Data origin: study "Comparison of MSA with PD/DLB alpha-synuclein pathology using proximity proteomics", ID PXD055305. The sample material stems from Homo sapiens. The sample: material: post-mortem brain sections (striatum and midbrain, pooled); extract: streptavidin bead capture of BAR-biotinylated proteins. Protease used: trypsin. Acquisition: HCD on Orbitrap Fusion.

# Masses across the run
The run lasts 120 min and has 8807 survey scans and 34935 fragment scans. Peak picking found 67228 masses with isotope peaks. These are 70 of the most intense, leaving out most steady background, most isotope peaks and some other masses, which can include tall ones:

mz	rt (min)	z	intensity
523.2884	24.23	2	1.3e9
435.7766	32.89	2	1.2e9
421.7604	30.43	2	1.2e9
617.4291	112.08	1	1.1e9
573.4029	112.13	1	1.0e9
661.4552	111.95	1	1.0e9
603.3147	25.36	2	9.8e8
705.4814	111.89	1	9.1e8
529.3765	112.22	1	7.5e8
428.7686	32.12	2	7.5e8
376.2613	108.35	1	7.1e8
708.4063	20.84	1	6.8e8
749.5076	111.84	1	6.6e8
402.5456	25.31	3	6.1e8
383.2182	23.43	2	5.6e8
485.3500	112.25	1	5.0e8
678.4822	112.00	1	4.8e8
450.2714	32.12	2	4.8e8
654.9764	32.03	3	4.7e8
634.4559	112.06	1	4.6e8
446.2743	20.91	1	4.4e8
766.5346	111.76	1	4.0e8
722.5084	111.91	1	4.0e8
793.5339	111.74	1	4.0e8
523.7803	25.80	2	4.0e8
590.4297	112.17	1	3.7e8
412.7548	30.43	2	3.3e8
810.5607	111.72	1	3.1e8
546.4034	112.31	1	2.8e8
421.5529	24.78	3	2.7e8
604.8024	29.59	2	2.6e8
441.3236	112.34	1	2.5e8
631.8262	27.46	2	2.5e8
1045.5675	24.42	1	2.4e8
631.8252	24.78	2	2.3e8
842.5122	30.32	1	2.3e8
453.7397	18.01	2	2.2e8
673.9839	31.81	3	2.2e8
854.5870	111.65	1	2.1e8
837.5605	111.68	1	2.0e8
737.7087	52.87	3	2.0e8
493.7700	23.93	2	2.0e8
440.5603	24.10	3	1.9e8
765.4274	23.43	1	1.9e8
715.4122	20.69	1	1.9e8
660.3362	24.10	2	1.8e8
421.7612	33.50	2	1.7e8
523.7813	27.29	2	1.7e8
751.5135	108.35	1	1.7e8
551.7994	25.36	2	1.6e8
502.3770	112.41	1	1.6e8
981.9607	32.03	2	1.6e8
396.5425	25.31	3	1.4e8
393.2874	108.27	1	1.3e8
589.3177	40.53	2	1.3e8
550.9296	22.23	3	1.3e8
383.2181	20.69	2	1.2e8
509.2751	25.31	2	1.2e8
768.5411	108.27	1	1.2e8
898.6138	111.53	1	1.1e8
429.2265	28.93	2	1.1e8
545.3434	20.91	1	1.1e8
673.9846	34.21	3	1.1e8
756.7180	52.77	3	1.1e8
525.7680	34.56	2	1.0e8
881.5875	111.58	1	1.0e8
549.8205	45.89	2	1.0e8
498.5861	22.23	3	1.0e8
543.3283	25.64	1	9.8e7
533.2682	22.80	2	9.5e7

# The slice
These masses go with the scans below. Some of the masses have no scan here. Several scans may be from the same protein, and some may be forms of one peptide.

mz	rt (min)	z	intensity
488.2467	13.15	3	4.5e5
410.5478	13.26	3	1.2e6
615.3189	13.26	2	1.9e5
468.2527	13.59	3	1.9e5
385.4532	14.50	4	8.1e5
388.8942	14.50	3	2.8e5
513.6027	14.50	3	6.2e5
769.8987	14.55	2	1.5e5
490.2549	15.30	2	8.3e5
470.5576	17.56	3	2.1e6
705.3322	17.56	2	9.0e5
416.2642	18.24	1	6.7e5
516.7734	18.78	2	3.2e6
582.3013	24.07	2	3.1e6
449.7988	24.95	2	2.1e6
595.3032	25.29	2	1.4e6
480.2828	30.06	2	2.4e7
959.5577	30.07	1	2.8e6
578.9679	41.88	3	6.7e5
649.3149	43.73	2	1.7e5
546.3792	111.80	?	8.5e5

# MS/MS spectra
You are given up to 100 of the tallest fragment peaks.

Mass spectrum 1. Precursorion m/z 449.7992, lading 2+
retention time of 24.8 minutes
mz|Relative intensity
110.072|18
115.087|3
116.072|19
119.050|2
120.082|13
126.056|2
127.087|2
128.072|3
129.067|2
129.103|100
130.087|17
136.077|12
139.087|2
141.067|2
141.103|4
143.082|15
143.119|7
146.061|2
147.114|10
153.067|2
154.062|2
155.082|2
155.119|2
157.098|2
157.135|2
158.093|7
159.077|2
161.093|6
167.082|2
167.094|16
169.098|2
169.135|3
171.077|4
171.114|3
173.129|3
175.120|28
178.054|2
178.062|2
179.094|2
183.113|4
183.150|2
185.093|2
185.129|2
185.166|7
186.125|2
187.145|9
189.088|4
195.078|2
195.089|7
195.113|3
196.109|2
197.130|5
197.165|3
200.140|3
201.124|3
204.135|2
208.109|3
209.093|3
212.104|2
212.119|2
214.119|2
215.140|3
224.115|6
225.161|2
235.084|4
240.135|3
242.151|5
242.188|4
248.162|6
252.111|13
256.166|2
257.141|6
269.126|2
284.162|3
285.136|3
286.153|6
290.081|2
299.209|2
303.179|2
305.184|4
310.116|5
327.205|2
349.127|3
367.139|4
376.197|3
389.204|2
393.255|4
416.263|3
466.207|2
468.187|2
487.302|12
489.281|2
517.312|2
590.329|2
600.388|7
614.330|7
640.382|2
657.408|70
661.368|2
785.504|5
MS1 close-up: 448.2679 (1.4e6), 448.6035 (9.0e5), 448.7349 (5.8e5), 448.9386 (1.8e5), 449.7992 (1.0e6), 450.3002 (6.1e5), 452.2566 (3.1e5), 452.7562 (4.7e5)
Proposed peptide: LKGLALQR
Match probability: 0.99
Source protein: Spectrin alpha chain, non-erythrocytic 1 (SPTAN1, Q13813)
Labelled peaks: y1-NH3 (158.093); y1 (175.120); b2-NH3 (225.161); GLA internal (242.151); b2 (242.188); y2-NH3 (286.153); b3 (299.209); y2 (303.179); y7++ (393.255); y3 (416.263); y4 (487.302); y5 (600.388); y6-NH3 (640.382); y6 (657.408); y7 (785.504)

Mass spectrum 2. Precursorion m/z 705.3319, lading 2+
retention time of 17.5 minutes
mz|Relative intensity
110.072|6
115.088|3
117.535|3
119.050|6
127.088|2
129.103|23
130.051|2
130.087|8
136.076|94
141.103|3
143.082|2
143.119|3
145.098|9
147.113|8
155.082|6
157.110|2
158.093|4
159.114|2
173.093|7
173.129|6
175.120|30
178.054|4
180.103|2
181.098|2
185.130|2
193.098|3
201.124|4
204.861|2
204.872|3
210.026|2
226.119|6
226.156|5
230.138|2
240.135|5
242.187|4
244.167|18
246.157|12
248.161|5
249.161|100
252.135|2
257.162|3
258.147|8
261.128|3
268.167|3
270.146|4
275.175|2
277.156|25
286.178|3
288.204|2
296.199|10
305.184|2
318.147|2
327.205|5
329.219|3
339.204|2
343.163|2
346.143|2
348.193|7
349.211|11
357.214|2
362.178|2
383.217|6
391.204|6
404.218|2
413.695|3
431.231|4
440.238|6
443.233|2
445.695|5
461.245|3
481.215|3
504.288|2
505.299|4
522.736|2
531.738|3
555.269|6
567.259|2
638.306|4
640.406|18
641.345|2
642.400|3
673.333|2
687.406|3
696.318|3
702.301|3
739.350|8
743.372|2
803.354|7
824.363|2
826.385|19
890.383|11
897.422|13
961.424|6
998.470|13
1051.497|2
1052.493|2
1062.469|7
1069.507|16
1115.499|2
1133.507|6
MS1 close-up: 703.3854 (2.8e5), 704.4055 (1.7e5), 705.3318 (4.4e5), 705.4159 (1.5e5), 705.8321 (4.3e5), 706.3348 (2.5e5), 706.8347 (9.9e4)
Proposed peptide: YLATASTM[+15.9949]D[+57.0215]HAR
Match probability: 0.40
Close rivals: YLATASTM[+15.9949]DH[+57.0215]AR [0.35]
Source protein: Myelin basic protein (MBP, P02686), if the peptide is right
Labelled peaks under the best match: immonium H (110.072); immonium Y (136.076); AT-CO internal (145.098); AT-H2O internal (155.082); y1-H2O (157.110); y1-NH3 (158.093); AT internal (173.093); y1 (175.120); LA internal (185.130); y2 (246.157); a2 (249.161); LAT-H2O internal (268.167); b2 (277.156); LAT internal (286.178); b3 (348.193); LATA internal (357.214); y3 (383.217); y7-CH4SO++ (413.695); b4-H2O (431.231); y7++ (445.695); y8++ (481.215); y9-H2O++ (522.736); y9++ (531.738); y4 (555.269); y10++ (567.259); y5-CH4SO (638.306); parent-CH4SO++ (673.333); y5 (702.301); y6-CH4SO (739.350); y6 (803.354); y7-CH4SO (826.385); y7 (890.383); y8-CH4SO (897.422); y8 (961.424); y9-CH4SO (998.470); y9 (1062.469); y10-CH4SO (1069.507); y10-H2O (1115.499); y10 (1133.507)

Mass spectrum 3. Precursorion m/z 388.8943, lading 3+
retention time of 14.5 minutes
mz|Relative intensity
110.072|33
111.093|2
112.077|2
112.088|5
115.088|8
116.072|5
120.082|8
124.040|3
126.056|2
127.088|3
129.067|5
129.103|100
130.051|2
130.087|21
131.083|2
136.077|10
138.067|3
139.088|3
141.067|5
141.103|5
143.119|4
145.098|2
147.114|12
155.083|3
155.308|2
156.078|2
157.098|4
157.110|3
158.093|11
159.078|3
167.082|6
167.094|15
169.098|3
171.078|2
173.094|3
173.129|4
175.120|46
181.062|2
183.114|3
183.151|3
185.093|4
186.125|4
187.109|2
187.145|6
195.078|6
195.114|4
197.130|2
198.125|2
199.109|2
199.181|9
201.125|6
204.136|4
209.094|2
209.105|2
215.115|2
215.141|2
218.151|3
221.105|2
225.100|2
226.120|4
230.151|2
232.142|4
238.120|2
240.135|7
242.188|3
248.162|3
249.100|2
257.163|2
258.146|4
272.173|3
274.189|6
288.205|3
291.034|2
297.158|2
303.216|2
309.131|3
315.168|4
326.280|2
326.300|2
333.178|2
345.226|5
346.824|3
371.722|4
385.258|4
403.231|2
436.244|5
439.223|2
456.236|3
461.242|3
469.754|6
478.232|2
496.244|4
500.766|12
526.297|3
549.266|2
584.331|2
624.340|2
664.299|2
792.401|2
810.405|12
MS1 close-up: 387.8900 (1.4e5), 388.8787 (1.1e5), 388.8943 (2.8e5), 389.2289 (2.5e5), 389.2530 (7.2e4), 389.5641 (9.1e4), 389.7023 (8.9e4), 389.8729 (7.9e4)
Proposed peptide: LIKGEKYE[+57.0215]K
Match probability: 0.75
Source protein: Succinyl-CoA:3-ketoacid coenzyme A transferase 1, mitochondrial (OXCT1, P55809), if the peptide is right
Labelled peaks: y1-H2O (129.103); y1-NH3 (130.087); immonium Y (136.077); y1 (147.114); y2++ (167.094); a2 (199.181); y2-H2O (315.168); y2 (333.178); y7-NH3++ (461.242); y7++ (469.754); y3-H2O (478.232); y3 (496.244); y8++ (526.297); y4 (624.340); y6-H2O (792.401); y6 (810.405)

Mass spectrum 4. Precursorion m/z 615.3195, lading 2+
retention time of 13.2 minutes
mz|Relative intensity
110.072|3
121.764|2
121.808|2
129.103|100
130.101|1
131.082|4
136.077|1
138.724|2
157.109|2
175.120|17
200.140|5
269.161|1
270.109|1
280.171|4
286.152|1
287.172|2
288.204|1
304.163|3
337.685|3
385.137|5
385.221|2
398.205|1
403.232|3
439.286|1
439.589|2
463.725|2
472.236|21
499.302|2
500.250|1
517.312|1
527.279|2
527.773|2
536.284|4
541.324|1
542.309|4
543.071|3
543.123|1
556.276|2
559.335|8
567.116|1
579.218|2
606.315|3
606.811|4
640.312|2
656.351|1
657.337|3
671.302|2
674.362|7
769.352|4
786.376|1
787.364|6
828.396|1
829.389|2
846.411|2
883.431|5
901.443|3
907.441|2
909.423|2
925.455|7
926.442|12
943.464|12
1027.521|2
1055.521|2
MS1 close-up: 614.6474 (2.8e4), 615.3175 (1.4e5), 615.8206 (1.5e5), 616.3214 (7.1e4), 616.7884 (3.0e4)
Proposed peptide: SAKPGDDVRER
Match probability: 0.98
Source protein: Succinyl-CoA:3-ketoacid coenzyme A transferase 1, mitochondrial (OXCT1, P55809)
Labelled peaks: a2 (131.082); y1-H2O (157.109); y1 (175.120); AK internal (200.140); b3-H2O (269.161); PGD internal (270.109); y2-H2O (286.152); b3 (287.172); y2 (304.163); y5++ (337.685); PGDD internal (385.137); VRE internal (385.221); KPGD internal (398.205); y8-NH3++ (463.725); y8++ (472.236); DVRE internal (500.250); y9-H2O++ (527.279); y9-NH3++ (527.773); y9++ (536.284); y4-H2O (541.324); y4-NH3 (542.309); b6 (556.276); y4 (559.335); parent-H2O++ (606.315); parent-NH3++ (606.811); PGDDVR internal (640.312); y5-H2O (656.351); y5-NH3 (657.337); b7 (671.302); y5 (674.362); y7-H2O (828.396); y7-NH3 (829.389); y7 (846.411); y8-H2O (925.455); y8-NH3 (926.442); y8 (943.464); a10 (1027.521); b10 (1055.521)

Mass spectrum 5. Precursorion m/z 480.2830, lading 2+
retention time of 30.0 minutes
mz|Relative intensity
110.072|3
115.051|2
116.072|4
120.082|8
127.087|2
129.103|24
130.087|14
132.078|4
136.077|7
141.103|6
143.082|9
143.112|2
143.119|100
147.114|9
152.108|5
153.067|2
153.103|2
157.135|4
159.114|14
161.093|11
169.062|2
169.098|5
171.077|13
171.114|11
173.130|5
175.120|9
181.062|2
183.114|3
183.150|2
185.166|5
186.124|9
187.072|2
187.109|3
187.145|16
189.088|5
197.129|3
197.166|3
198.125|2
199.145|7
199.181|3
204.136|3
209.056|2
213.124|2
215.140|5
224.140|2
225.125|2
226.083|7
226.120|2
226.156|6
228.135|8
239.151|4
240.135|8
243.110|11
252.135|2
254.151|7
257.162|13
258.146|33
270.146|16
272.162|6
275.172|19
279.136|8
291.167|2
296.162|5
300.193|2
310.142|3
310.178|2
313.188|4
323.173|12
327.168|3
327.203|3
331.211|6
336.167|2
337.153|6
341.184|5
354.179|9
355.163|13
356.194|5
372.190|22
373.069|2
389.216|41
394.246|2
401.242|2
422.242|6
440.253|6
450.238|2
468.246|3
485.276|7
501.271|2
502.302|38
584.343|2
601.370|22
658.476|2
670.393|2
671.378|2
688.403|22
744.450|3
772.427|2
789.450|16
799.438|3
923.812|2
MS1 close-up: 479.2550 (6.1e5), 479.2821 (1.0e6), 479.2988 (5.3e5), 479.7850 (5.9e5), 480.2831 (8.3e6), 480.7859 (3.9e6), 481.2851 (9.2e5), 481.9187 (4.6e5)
Proposed peptide: GLTSVINQK
Match probability: 0.99
Source protein: L-lactate dehydrogenase B chain (LDHB, P07195)
Labelled peaks: y1-H2O (129.103); y1-NH3 (130.087); a2 (143.119); y1 (147.114); b2-H2O (153.103); SV-CO internal (159.114); TS-CO internal (161.093); SV-H2O internal (169.098); TS-H2O internal (171.077); b2 (171.114); SV internal (187.109); LT-CO internal (187.145); TS internal (189.088); LT-H2O internal (197.129); LT internal (215.140); IN internal (228.135); NQ internal (243.110); b3-H2O (254.151); y2-H2O (257.162); y2-NH3 (258.146); b3 (272.162); y2 (275.172); SVI internal (300.193); VIN internal (327.203); b4-H2O (341.184); INQ internal (356.194); y3-NH3 (372.190); y3 (389.216); LTSV internal (401.242); b5-H2O (440.253); y4-NH3 (485.276); y4 (502.302); y5-NH3 (584.343); y5 (601.370); y6-H2O (670.393); y6-NH3 (671.378); y6 (688.403); y7-NH3 (772.427); y7 (789.450)

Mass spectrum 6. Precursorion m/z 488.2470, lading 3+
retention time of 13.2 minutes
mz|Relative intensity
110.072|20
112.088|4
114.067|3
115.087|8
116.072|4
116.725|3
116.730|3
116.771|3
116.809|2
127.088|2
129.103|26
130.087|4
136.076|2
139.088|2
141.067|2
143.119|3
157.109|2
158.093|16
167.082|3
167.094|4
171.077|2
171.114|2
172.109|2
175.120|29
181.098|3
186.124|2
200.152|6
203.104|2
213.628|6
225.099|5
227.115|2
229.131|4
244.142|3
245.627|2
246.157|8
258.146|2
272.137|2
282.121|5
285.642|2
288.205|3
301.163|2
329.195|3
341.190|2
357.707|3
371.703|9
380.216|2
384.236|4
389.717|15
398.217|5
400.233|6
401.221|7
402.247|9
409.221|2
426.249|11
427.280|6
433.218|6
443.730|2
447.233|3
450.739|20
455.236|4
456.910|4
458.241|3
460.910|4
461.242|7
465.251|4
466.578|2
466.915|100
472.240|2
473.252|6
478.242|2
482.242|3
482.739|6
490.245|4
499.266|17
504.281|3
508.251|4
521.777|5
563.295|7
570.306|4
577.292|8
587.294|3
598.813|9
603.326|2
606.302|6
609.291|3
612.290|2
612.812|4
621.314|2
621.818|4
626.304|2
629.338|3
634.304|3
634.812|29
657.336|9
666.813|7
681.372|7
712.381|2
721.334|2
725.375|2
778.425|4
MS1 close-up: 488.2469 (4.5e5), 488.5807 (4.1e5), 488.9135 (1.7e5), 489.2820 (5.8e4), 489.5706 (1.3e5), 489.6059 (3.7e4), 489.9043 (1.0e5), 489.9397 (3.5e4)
Proposed peptide: LGGRDSRSGSPM[+15.9949]AR
Match probability: 0.99
Source protein: Myelin basic protein (MBP, P02686)
Labelled peaks: immonium R-NH3 (112.088); a2 (143.119); y1-H2O (157.109); y1-NH3 (158.093); b2 (171.114); y1 (175.120); y4-CH4SO++ (213.628); y2-NH3 (229.131); y4++ (245.627); y2 (246.157); RSG internal (301.163); y3-CH4SO (329.195); b7++ (371.703); b4 (384.236); y4-CH4SO (426.249); b9++ (443.730); y9-CH4SO++ (450.739); parent-CH4SO+++ (466.915); b10-H2O++ (478.242); parent-H2O+++ (482.242); y9++ (482.739); y4 (490.245); b5 (499.266); y6-CH4SO (570.306); b12++ (609.291); y6 (634.304); y7-CH4SO (657.336); y13-NH3++ (666.813); y7 (721.334); b7-NH3 (725.375)

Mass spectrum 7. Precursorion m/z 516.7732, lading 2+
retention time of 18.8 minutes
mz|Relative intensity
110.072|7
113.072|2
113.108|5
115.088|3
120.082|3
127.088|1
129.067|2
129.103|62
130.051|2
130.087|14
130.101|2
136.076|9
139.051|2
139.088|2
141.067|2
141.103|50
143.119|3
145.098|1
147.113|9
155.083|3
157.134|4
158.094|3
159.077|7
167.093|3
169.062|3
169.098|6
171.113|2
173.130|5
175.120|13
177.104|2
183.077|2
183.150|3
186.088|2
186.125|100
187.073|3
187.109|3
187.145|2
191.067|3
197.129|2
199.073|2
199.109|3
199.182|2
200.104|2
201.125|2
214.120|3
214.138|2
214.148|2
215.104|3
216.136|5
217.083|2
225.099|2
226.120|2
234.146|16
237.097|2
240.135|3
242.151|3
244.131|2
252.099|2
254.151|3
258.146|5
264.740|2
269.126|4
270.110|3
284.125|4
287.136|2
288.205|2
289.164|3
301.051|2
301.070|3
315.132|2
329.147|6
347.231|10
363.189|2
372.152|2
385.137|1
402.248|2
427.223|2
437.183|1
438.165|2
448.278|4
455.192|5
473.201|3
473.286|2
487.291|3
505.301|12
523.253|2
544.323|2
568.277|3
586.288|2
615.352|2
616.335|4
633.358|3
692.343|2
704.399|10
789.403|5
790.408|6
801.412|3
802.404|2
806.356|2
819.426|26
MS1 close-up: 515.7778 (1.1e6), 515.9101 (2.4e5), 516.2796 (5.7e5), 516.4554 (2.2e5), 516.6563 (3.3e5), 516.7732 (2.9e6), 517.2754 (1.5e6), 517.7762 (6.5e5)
Proposed peptide: [+57.0215]-GVDAQGTLSK
Match probability: 0.70
Source protein: Myelin basic protein (MBP, P02686), if the peptide is right
Labelled peaks: y1-H2O (129.103); y1-NH3 (130.087); GT-H2O internal (141.067); y1 (147.113); QG-CO internal (158.094); GT internal (159.077); LS-CO internal (173.130); QG internal (186.088); a2 (186.125); DA internal (187.073); VD-CO internal (187.109); AQ internal (200.104); LS internal (201.125); b2 (214.120); VD internal (215.104); y2-H2O (216.136); y2 (234.146); QGT-H2O internal (269.126); QGT internal (287.136); DAQ internal (315.132); b3 (329.147); y3 (347.231); DAQG internal (372.152); y4 (448.278); y5-H2O (487.291); y5 (505.301); y6-H2O (615.352); y6-NH3 (616.335); y6 (633.358); y7 (704.399); y8-H2O (801.412); y8-NH3 (802.404); y8 (819.426)

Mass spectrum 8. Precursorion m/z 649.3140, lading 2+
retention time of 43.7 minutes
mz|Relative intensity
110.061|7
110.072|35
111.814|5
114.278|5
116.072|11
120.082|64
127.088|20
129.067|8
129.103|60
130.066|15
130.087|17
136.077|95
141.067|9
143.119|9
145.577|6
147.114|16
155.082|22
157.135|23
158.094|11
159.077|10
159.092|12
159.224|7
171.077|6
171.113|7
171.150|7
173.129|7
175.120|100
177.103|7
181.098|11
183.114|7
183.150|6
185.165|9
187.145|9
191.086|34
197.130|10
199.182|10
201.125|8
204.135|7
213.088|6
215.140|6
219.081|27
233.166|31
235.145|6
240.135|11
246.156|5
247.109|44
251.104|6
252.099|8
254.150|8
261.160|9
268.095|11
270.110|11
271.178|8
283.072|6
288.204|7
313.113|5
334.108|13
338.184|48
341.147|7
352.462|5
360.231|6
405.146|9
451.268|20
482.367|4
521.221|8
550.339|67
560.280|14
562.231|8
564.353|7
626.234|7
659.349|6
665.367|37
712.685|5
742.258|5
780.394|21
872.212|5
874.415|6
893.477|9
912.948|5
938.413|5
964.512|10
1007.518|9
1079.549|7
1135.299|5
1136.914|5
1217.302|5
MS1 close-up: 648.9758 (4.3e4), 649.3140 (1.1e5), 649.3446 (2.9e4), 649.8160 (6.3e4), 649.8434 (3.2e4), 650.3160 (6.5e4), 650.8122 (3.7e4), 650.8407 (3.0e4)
Proposed peptide: M[+15.9949]ADALDN[+0.9840]YVIR
Match probability: 0.98
Source protein: Propionyl-CoA carboxylase alpha chain, mitochondrial (PCCA, P05165)
Labelled peaks: immonium Y (136.077); b2-CH4SO (155.082); y1-NH3 (158.094); y1 (175.120); a2 (191.086); b2 (219.081); b3-CH4SO (270.110); y2-NH3 (271.178); y2 (288.204); b3 (334.108); b4-CH4SO (341.147); b4 (405.146); y4 (550.339); y5 (665.367); y6 (780.394); y7 (893.477); y8 (964.512); y9 (1079.549)

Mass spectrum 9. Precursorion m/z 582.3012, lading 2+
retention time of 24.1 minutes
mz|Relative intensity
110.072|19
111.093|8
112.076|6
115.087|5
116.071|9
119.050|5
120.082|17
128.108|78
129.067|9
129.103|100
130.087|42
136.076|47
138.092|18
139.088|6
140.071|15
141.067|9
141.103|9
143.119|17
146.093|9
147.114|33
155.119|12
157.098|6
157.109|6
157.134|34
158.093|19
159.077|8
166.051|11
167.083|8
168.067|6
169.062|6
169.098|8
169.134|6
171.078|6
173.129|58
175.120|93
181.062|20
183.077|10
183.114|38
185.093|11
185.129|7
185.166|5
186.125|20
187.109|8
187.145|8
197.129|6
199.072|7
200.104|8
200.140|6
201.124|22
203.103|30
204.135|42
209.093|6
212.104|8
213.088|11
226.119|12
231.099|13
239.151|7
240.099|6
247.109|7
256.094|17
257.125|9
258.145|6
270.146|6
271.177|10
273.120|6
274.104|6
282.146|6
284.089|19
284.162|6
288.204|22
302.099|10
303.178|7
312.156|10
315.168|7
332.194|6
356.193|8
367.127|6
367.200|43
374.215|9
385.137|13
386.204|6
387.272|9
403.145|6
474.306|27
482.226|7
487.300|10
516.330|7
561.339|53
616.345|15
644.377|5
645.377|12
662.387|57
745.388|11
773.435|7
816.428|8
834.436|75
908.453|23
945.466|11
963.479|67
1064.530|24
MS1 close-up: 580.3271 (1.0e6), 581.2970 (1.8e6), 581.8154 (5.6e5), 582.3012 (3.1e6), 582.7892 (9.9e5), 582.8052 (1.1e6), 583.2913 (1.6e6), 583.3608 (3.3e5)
Proposed peptide: VTED[+57.0215]TSSVLR
Match probability: 0.75
Source protein: Propionyl-CoA carboxylase alpha chain, mitochondrial (PCCA, P05165), if the peptide is right
Labelled peaks: y1-H2O (157.109); y1-NH3 (158.093); a2 (173.129); y1 (175.120); b2-H2O (183.114); b2 (201.124); y2-NH3 (271.177); y2 (288.204); b3-H2O (312.156); TED[+57.0215]-H2O internal (385.137); y3 (387.272); TED[+57.0215] internal (403.145); y4 (474.306); y5 (561.339); y6-H2O (644.377); y6 (662.387); y7-H2O (816.428); y7 (834.436); y8-H2O (945.466); y8 (963.479); y9 (1064.530)

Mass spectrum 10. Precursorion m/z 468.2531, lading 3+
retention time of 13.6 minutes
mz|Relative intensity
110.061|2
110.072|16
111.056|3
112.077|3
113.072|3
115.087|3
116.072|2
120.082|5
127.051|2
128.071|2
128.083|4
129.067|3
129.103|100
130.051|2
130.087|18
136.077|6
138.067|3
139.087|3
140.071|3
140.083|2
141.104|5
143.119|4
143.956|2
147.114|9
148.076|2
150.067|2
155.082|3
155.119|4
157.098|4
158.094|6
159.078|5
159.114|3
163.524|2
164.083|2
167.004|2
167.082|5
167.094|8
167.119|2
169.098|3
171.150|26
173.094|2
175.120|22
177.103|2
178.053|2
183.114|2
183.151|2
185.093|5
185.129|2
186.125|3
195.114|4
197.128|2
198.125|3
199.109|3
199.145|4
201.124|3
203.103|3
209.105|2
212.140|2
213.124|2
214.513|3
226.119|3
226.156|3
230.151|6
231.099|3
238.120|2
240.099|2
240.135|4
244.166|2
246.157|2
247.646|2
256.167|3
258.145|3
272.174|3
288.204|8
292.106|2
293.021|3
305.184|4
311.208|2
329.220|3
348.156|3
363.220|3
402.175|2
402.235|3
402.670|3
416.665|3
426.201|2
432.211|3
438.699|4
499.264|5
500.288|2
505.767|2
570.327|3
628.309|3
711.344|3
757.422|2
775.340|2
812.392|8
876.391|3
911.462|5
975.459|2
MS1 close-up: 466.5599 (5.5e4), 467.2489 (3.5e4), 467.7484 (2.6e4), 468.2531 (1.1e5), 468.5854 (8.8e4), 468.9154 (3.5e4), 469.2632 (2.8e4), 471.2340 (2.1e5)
Proposed peptide: TKVVVTM[+15.9949]EH[+57.0215]SAK
Match probability: 0.70
Source protein: Succinyl-CoA:3-ketoacid coenzyme A transferase 1, mitochondrial (OXCT1, P55809), if the peptide is right
Labelled peaks: immonium H (110.072); y1-H2O (129.103); y1-NH3 (130.087); y1 (147.114); y2-NH3 (201.124); b2-H2O (212.140); b2-NH3 (213.124); b2 (230.151); y3 (305.184); b3-H2O (311.208); b3 (329.220); y7++ (438.699); y4 (499.264); y5 (628.309); y6-CH4SO (711.344); y6 (775.340); y7-CH4SO (812.392); y7 (876.391); y8-CH4SO (911.462); y8 (975.459)

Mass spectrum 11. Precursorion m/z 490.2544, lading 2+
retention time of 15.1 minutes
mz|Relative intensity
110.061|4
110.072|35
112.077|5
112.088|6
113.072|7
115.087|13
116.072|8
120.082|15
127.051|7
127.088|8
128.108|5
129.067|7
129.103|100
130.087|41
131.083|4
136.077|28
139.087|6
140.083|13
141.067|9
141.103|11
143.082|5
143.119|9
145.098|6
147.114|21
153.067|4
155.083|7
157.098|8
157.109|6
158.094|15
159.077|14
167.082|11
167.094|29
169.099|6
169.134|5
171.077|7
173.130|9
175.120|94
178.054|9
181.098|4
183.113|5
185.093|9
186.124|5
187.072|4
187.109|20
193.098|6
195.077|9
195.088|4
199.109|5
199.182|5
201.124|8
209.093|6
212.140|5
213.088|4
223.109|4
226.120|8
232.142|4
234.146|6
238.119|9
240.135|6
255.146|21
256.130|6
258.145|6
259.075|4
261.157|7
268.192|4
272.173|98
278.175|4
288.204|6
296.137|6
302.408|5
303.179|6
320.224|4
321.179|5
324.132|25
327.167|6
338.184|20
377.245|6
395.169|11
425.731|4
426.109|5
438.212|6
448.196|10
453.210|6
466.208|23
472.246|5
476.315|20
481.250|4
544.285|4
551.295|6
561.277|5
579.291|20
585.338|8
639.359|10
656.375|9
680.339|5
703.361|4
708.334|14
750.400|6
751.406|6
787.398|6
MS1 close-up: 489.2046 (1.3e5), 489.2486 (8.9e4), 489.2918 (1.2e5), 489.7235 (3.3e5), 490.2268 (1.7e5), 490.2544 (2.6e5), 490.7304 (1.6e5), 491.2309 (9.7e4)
Proposed peptide: EH[+57.0215]AALEPR
Match probability: 0.70
Source protein: Aconitate hydratase, mitochondrial (ACO2, Q99798), if the peptide is right
Labelled peaks: immonium H (110.072); immonium R-NH3 (112.088); y1-H2O (157.109); y1-NH3 (158.094); y1 (175.120); y2-NH3 (255.146); y2 (272.173); a2 (296.137); b2 (324.132); b3 (395.169); y7++ (425.731); a4 (438.212); b4-H2O (448.196); b4 (466.208); parent-H2O++ (481.250); a5 (551.295); b5-H2O (561.277); b5 (579.291); y5 (585.338); y6 (656.375); a6 (680.339); b6 (708.334)

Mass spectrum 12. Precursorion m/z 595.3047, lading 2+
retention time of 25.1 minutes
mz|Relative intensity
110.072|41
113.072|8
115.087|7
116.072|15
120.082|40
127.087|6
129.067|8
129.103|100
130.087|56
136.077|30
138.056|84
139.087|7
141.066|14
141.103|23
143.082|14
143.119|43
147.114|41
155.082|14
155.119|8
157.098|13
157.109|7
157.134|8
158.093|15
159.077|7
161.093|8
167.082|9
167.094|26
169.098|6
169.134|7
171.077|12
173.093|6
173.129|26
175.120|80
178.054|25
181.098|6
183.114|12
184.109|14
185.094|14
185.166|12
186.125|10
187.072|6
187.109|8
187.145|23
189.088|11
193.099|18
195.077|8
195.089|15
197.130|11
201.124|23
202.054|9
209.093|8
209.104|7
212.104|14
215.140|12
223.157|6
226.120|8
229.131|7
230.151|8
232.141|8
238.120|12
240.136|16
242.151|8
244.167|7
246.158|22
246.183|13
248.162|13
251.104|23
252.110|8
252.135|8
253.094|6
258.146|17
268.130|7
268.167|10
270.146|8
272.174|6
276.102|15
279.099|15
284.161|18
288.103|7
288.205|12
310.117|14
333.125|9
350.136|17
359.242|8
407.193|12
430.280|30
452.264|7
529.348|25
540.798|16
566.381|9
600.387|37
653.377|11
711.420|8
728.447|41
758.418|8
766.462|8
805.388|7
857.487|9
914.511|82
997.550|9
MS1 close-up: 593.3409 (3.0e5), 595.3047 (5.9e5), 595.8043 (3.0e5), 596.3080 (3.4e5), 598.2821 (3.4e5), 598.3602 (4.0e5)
Proposed peptide: [+57.0215]-AM[+15.9949]GEQAVALAR
Match probability: 0.90
Source protein: Propionyl-CoA carboxylase alpha chain, mitochondrial (PCCA, P05165)
Labelled peaks: b1 (129.067); y1-H2O (157.109); y1-NH3 (158.093); y1 (175.120); b2-CH4SO (212.104); y2-NH3 (229.131); AVA internal (242.151); y2 (246.158); b2 (276.102); b3 (333.125); y3 (359.242); y4 (430.280); y5 (529.348); y6 (600.387); y7-NH3 (711.420); y7 (728.447); y8 (857.487); y9 (914.511); y10-CH4SO (997.550)

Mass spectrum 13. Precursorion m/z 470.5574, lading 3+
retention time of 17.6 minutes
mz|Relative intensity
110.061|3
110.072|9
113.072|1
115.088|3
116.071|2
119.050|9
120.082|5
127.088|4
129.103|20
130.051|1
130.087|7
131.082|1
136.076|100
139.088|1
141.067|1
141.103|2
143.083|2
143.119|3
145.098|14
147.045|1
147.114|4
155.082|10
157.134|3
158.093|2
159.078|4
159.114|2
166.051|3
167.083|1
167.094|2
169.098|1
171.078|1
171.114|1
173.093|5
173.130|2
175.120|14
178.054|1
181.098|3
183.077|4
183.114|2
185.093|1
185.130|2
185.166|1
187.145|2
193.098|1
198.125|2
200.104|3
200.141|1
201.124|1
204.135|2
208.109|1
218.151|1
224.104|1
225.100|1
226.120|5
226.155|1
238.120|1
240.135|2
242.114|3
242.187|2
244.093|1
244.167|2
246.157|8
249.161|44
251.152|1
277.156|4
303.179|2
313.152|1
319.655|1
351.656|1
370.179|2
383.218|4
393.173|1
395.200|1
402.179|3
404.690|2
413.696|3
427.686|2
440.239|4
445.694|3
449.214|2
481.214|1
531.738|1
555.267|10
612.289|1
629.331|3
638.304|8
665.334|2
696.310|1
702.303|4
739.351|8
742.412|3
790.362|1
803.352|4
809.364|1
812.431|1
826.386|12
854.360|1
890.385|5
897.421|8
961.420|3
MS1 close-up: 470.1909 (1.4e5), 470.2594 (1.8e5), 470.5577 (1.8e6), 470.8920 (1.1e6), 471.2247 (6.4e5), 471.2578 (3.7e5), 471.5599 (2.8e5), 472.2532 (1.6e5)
Proposed peptide: YLATASTM[+15.9949]D[+57.0215]HAR
Match probability: 0.40
Close rivals: YLATASTM[+15.9949]DH[+57.0215]AR [0.35]
Source protein: Myelin basic protein (MBP, P02686), if the peptide is right
Labelled peaks under the best match: immonium H (110.072); AS-CO internal (131.082); immonium Y (136.076); AS-H2O internal (141.067); AT-CO internal (145.098); AT-H2O internal (155.082); LA-CO internal (157.134); y1-NH3 (158.093); AS internal (159.078); AT internal (173.093); y1 (175.120); LA internal (185.130); y2 (246.157); a2 (249.161); b2 (277.156); y5-CH4SO++ (319.655); y5++ (351.656); y6-CH4SO++ (370.179); y3 (383.218); y6-H2O++ (393.173); y6++ (402.179); y7-CH4SO++ (413.696); y7++ (445.694); y8-CH4SO++ (449.214); y8++ (481.214); y9++ (531.738); y4 (555.267); y5-CH4SO (638.304); y5 (702.303); y6-CH4SO (739.351); y6 (803.352); y7-CH4SO (826.386); y7 (890.385); y8-CH4SO (897.421); y8 (961.420)

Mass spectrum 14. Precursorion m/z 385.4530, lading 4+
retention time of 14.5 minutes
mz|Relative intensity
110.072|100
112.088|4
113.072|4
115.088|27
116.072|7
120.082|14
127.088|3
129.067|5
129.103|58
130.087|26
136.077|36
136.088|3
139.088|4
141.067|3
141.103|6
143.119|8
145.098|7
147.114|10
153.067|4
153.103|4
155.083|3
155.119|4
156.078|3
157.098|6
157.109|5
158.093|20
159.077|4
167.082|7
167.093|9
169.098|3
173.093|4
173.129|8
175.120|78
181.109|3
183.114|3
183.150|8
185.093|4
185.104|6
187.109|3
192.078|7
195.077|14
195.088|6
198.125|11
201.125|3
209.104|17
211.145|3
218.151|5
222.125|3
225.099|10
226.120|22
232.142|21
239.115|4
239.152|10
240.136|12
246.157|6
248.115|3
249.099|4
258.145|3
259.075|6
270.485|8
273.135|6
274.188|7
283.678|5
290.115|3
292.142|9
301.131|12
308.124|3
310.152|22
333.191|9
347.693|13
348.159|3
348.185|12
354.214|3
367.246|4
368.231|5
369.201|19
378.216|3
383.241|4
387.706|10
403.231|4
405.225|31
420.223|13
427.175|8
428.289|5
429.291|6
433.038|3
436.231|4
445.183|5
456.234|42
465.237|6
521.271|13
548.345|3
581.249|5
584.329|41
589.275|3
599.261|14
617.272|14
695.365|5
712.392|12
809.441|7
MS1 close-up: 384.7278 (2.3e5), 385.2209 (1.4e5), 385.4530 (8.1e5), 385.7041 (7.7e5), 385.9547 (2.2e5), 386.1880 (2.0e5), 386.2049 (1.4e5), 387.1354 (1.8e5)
Proposed peptide: TAHYGSLPQKSHGR
Match probability: 0.99
Source protein: Myelin basic protein (MBP, P02686)
Labelled peaks: immonium H (110.072); immonium R-NH3 (112.088); immonium Y (136.077); a2 (145.098); b2-H2O (155.083); y1-H2O (157.109); y1-NH3 (158.093); HG-CO internal (167.093); b2 (173.093); SL-CO internal (173.129); y1 (175.120); AH-CO internal (181.109); SL-H2O internal (183.114); LP-CO internal (183.150); y3++ (185.104); HG internal (195.088); PQ-CO internal (198.125); SL internal (201.125); AH internal (209.104); LP internal (211.145); SH internal (225.099); PQ internal (226.120); y2 (232.142); GSL-H2O internal (240.136); GSL internal (258.145); y7+++ (270.485); HY-CO internal (273.135); YGS-H2O internal (290.115); b3-H2O (292.142); HY internal (301.131); YGS internal (308.124); b3 (310.152); y6-H2O++ (347.693); y6-NH3++ (348.185); PQK internal (354.214); y3 (369.201); y7++ (405.225); HYGS internal (445.183); y4 (456.234); y5 (584.329); a6 (589.275); b6-H2O (599.261); b6 (617.272); y6-NH3 (695.365); y6 (712.392); y7 (809.441)

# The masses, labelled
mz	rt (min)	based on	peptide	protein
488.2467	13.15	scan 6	LGGRDSRSGSPM[+15.9949]AR	MBP
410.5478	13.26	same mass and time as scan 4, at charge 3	SAKPGDDVRER	OXCT1
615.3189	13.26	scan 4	SAKPGDDVRER	OXCT1
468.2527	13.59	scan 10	TKVVVTM[+15.9949]EH[+57.0215]SAK (uncertain)	OXCT1, if the peptide is right
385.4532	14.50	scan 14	TAHYGSLPQKSHGR	MBP
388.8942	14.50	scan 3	LIKGEKYE[+57.0215]K (uncertain)	OXCT1, if the peptide is right
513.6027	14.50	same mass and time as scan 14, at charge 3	TAHYGSLPQKSHGR	MBP
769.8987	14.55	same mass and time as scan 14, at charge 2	TAHYGSLPQKSHGR	MBP
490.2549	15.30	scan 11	EH[+57.0215]AALEPR (uncertain)	ACO2, if the peptide is right
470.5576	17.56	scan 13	YLATASTM[+15.9949]D[+57.0215]HAR (only a guess)	MBP, if the peptide is right
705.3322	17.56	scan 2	YLATASTM[+15.9949]D[+57.0215]HAR (only a guess)	MBP, if the peptide is right
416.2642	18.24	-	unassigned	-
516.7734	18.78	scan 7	[+57.0215]-GVDAQGTLSK (uncertain)	MBP, if the peptide is right
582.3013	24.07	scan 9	VTED[+57.0215]TSSVLR (uncertain)	PCCA, if the peptide is right
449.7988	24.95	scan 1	LKGLALQR	SPTAN1
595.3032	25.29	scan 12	[+57.0215]-AM[+15.9949]GEQAVALAR	PCCA
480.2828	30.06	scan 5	GLTSVINQK	LDHB
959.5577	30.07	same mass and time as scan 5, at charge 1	GLTSVINQK	LDHB
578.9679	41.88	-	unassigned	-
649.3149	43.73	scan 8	M[+15.9949]ADALDN[+0.9840]YVIR	PCCA
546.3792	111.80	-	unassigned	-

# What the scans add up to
- Scans 6 and 14: 2 peptides of Myelin basic protein (MBP, P02686). These scans cover residues 200-213 and 290-303 of its 304 residues. Scans 2, 7 and 13 may belong here too.
- Scans 8 and 12: 2 peptides of Propionyl-CoA carboxylase alpha chain, mitochondrial (PCCA, P05165). These scans cover residues 315-325 and 466-476 of its 728 residues. Scan 9 may belong here too.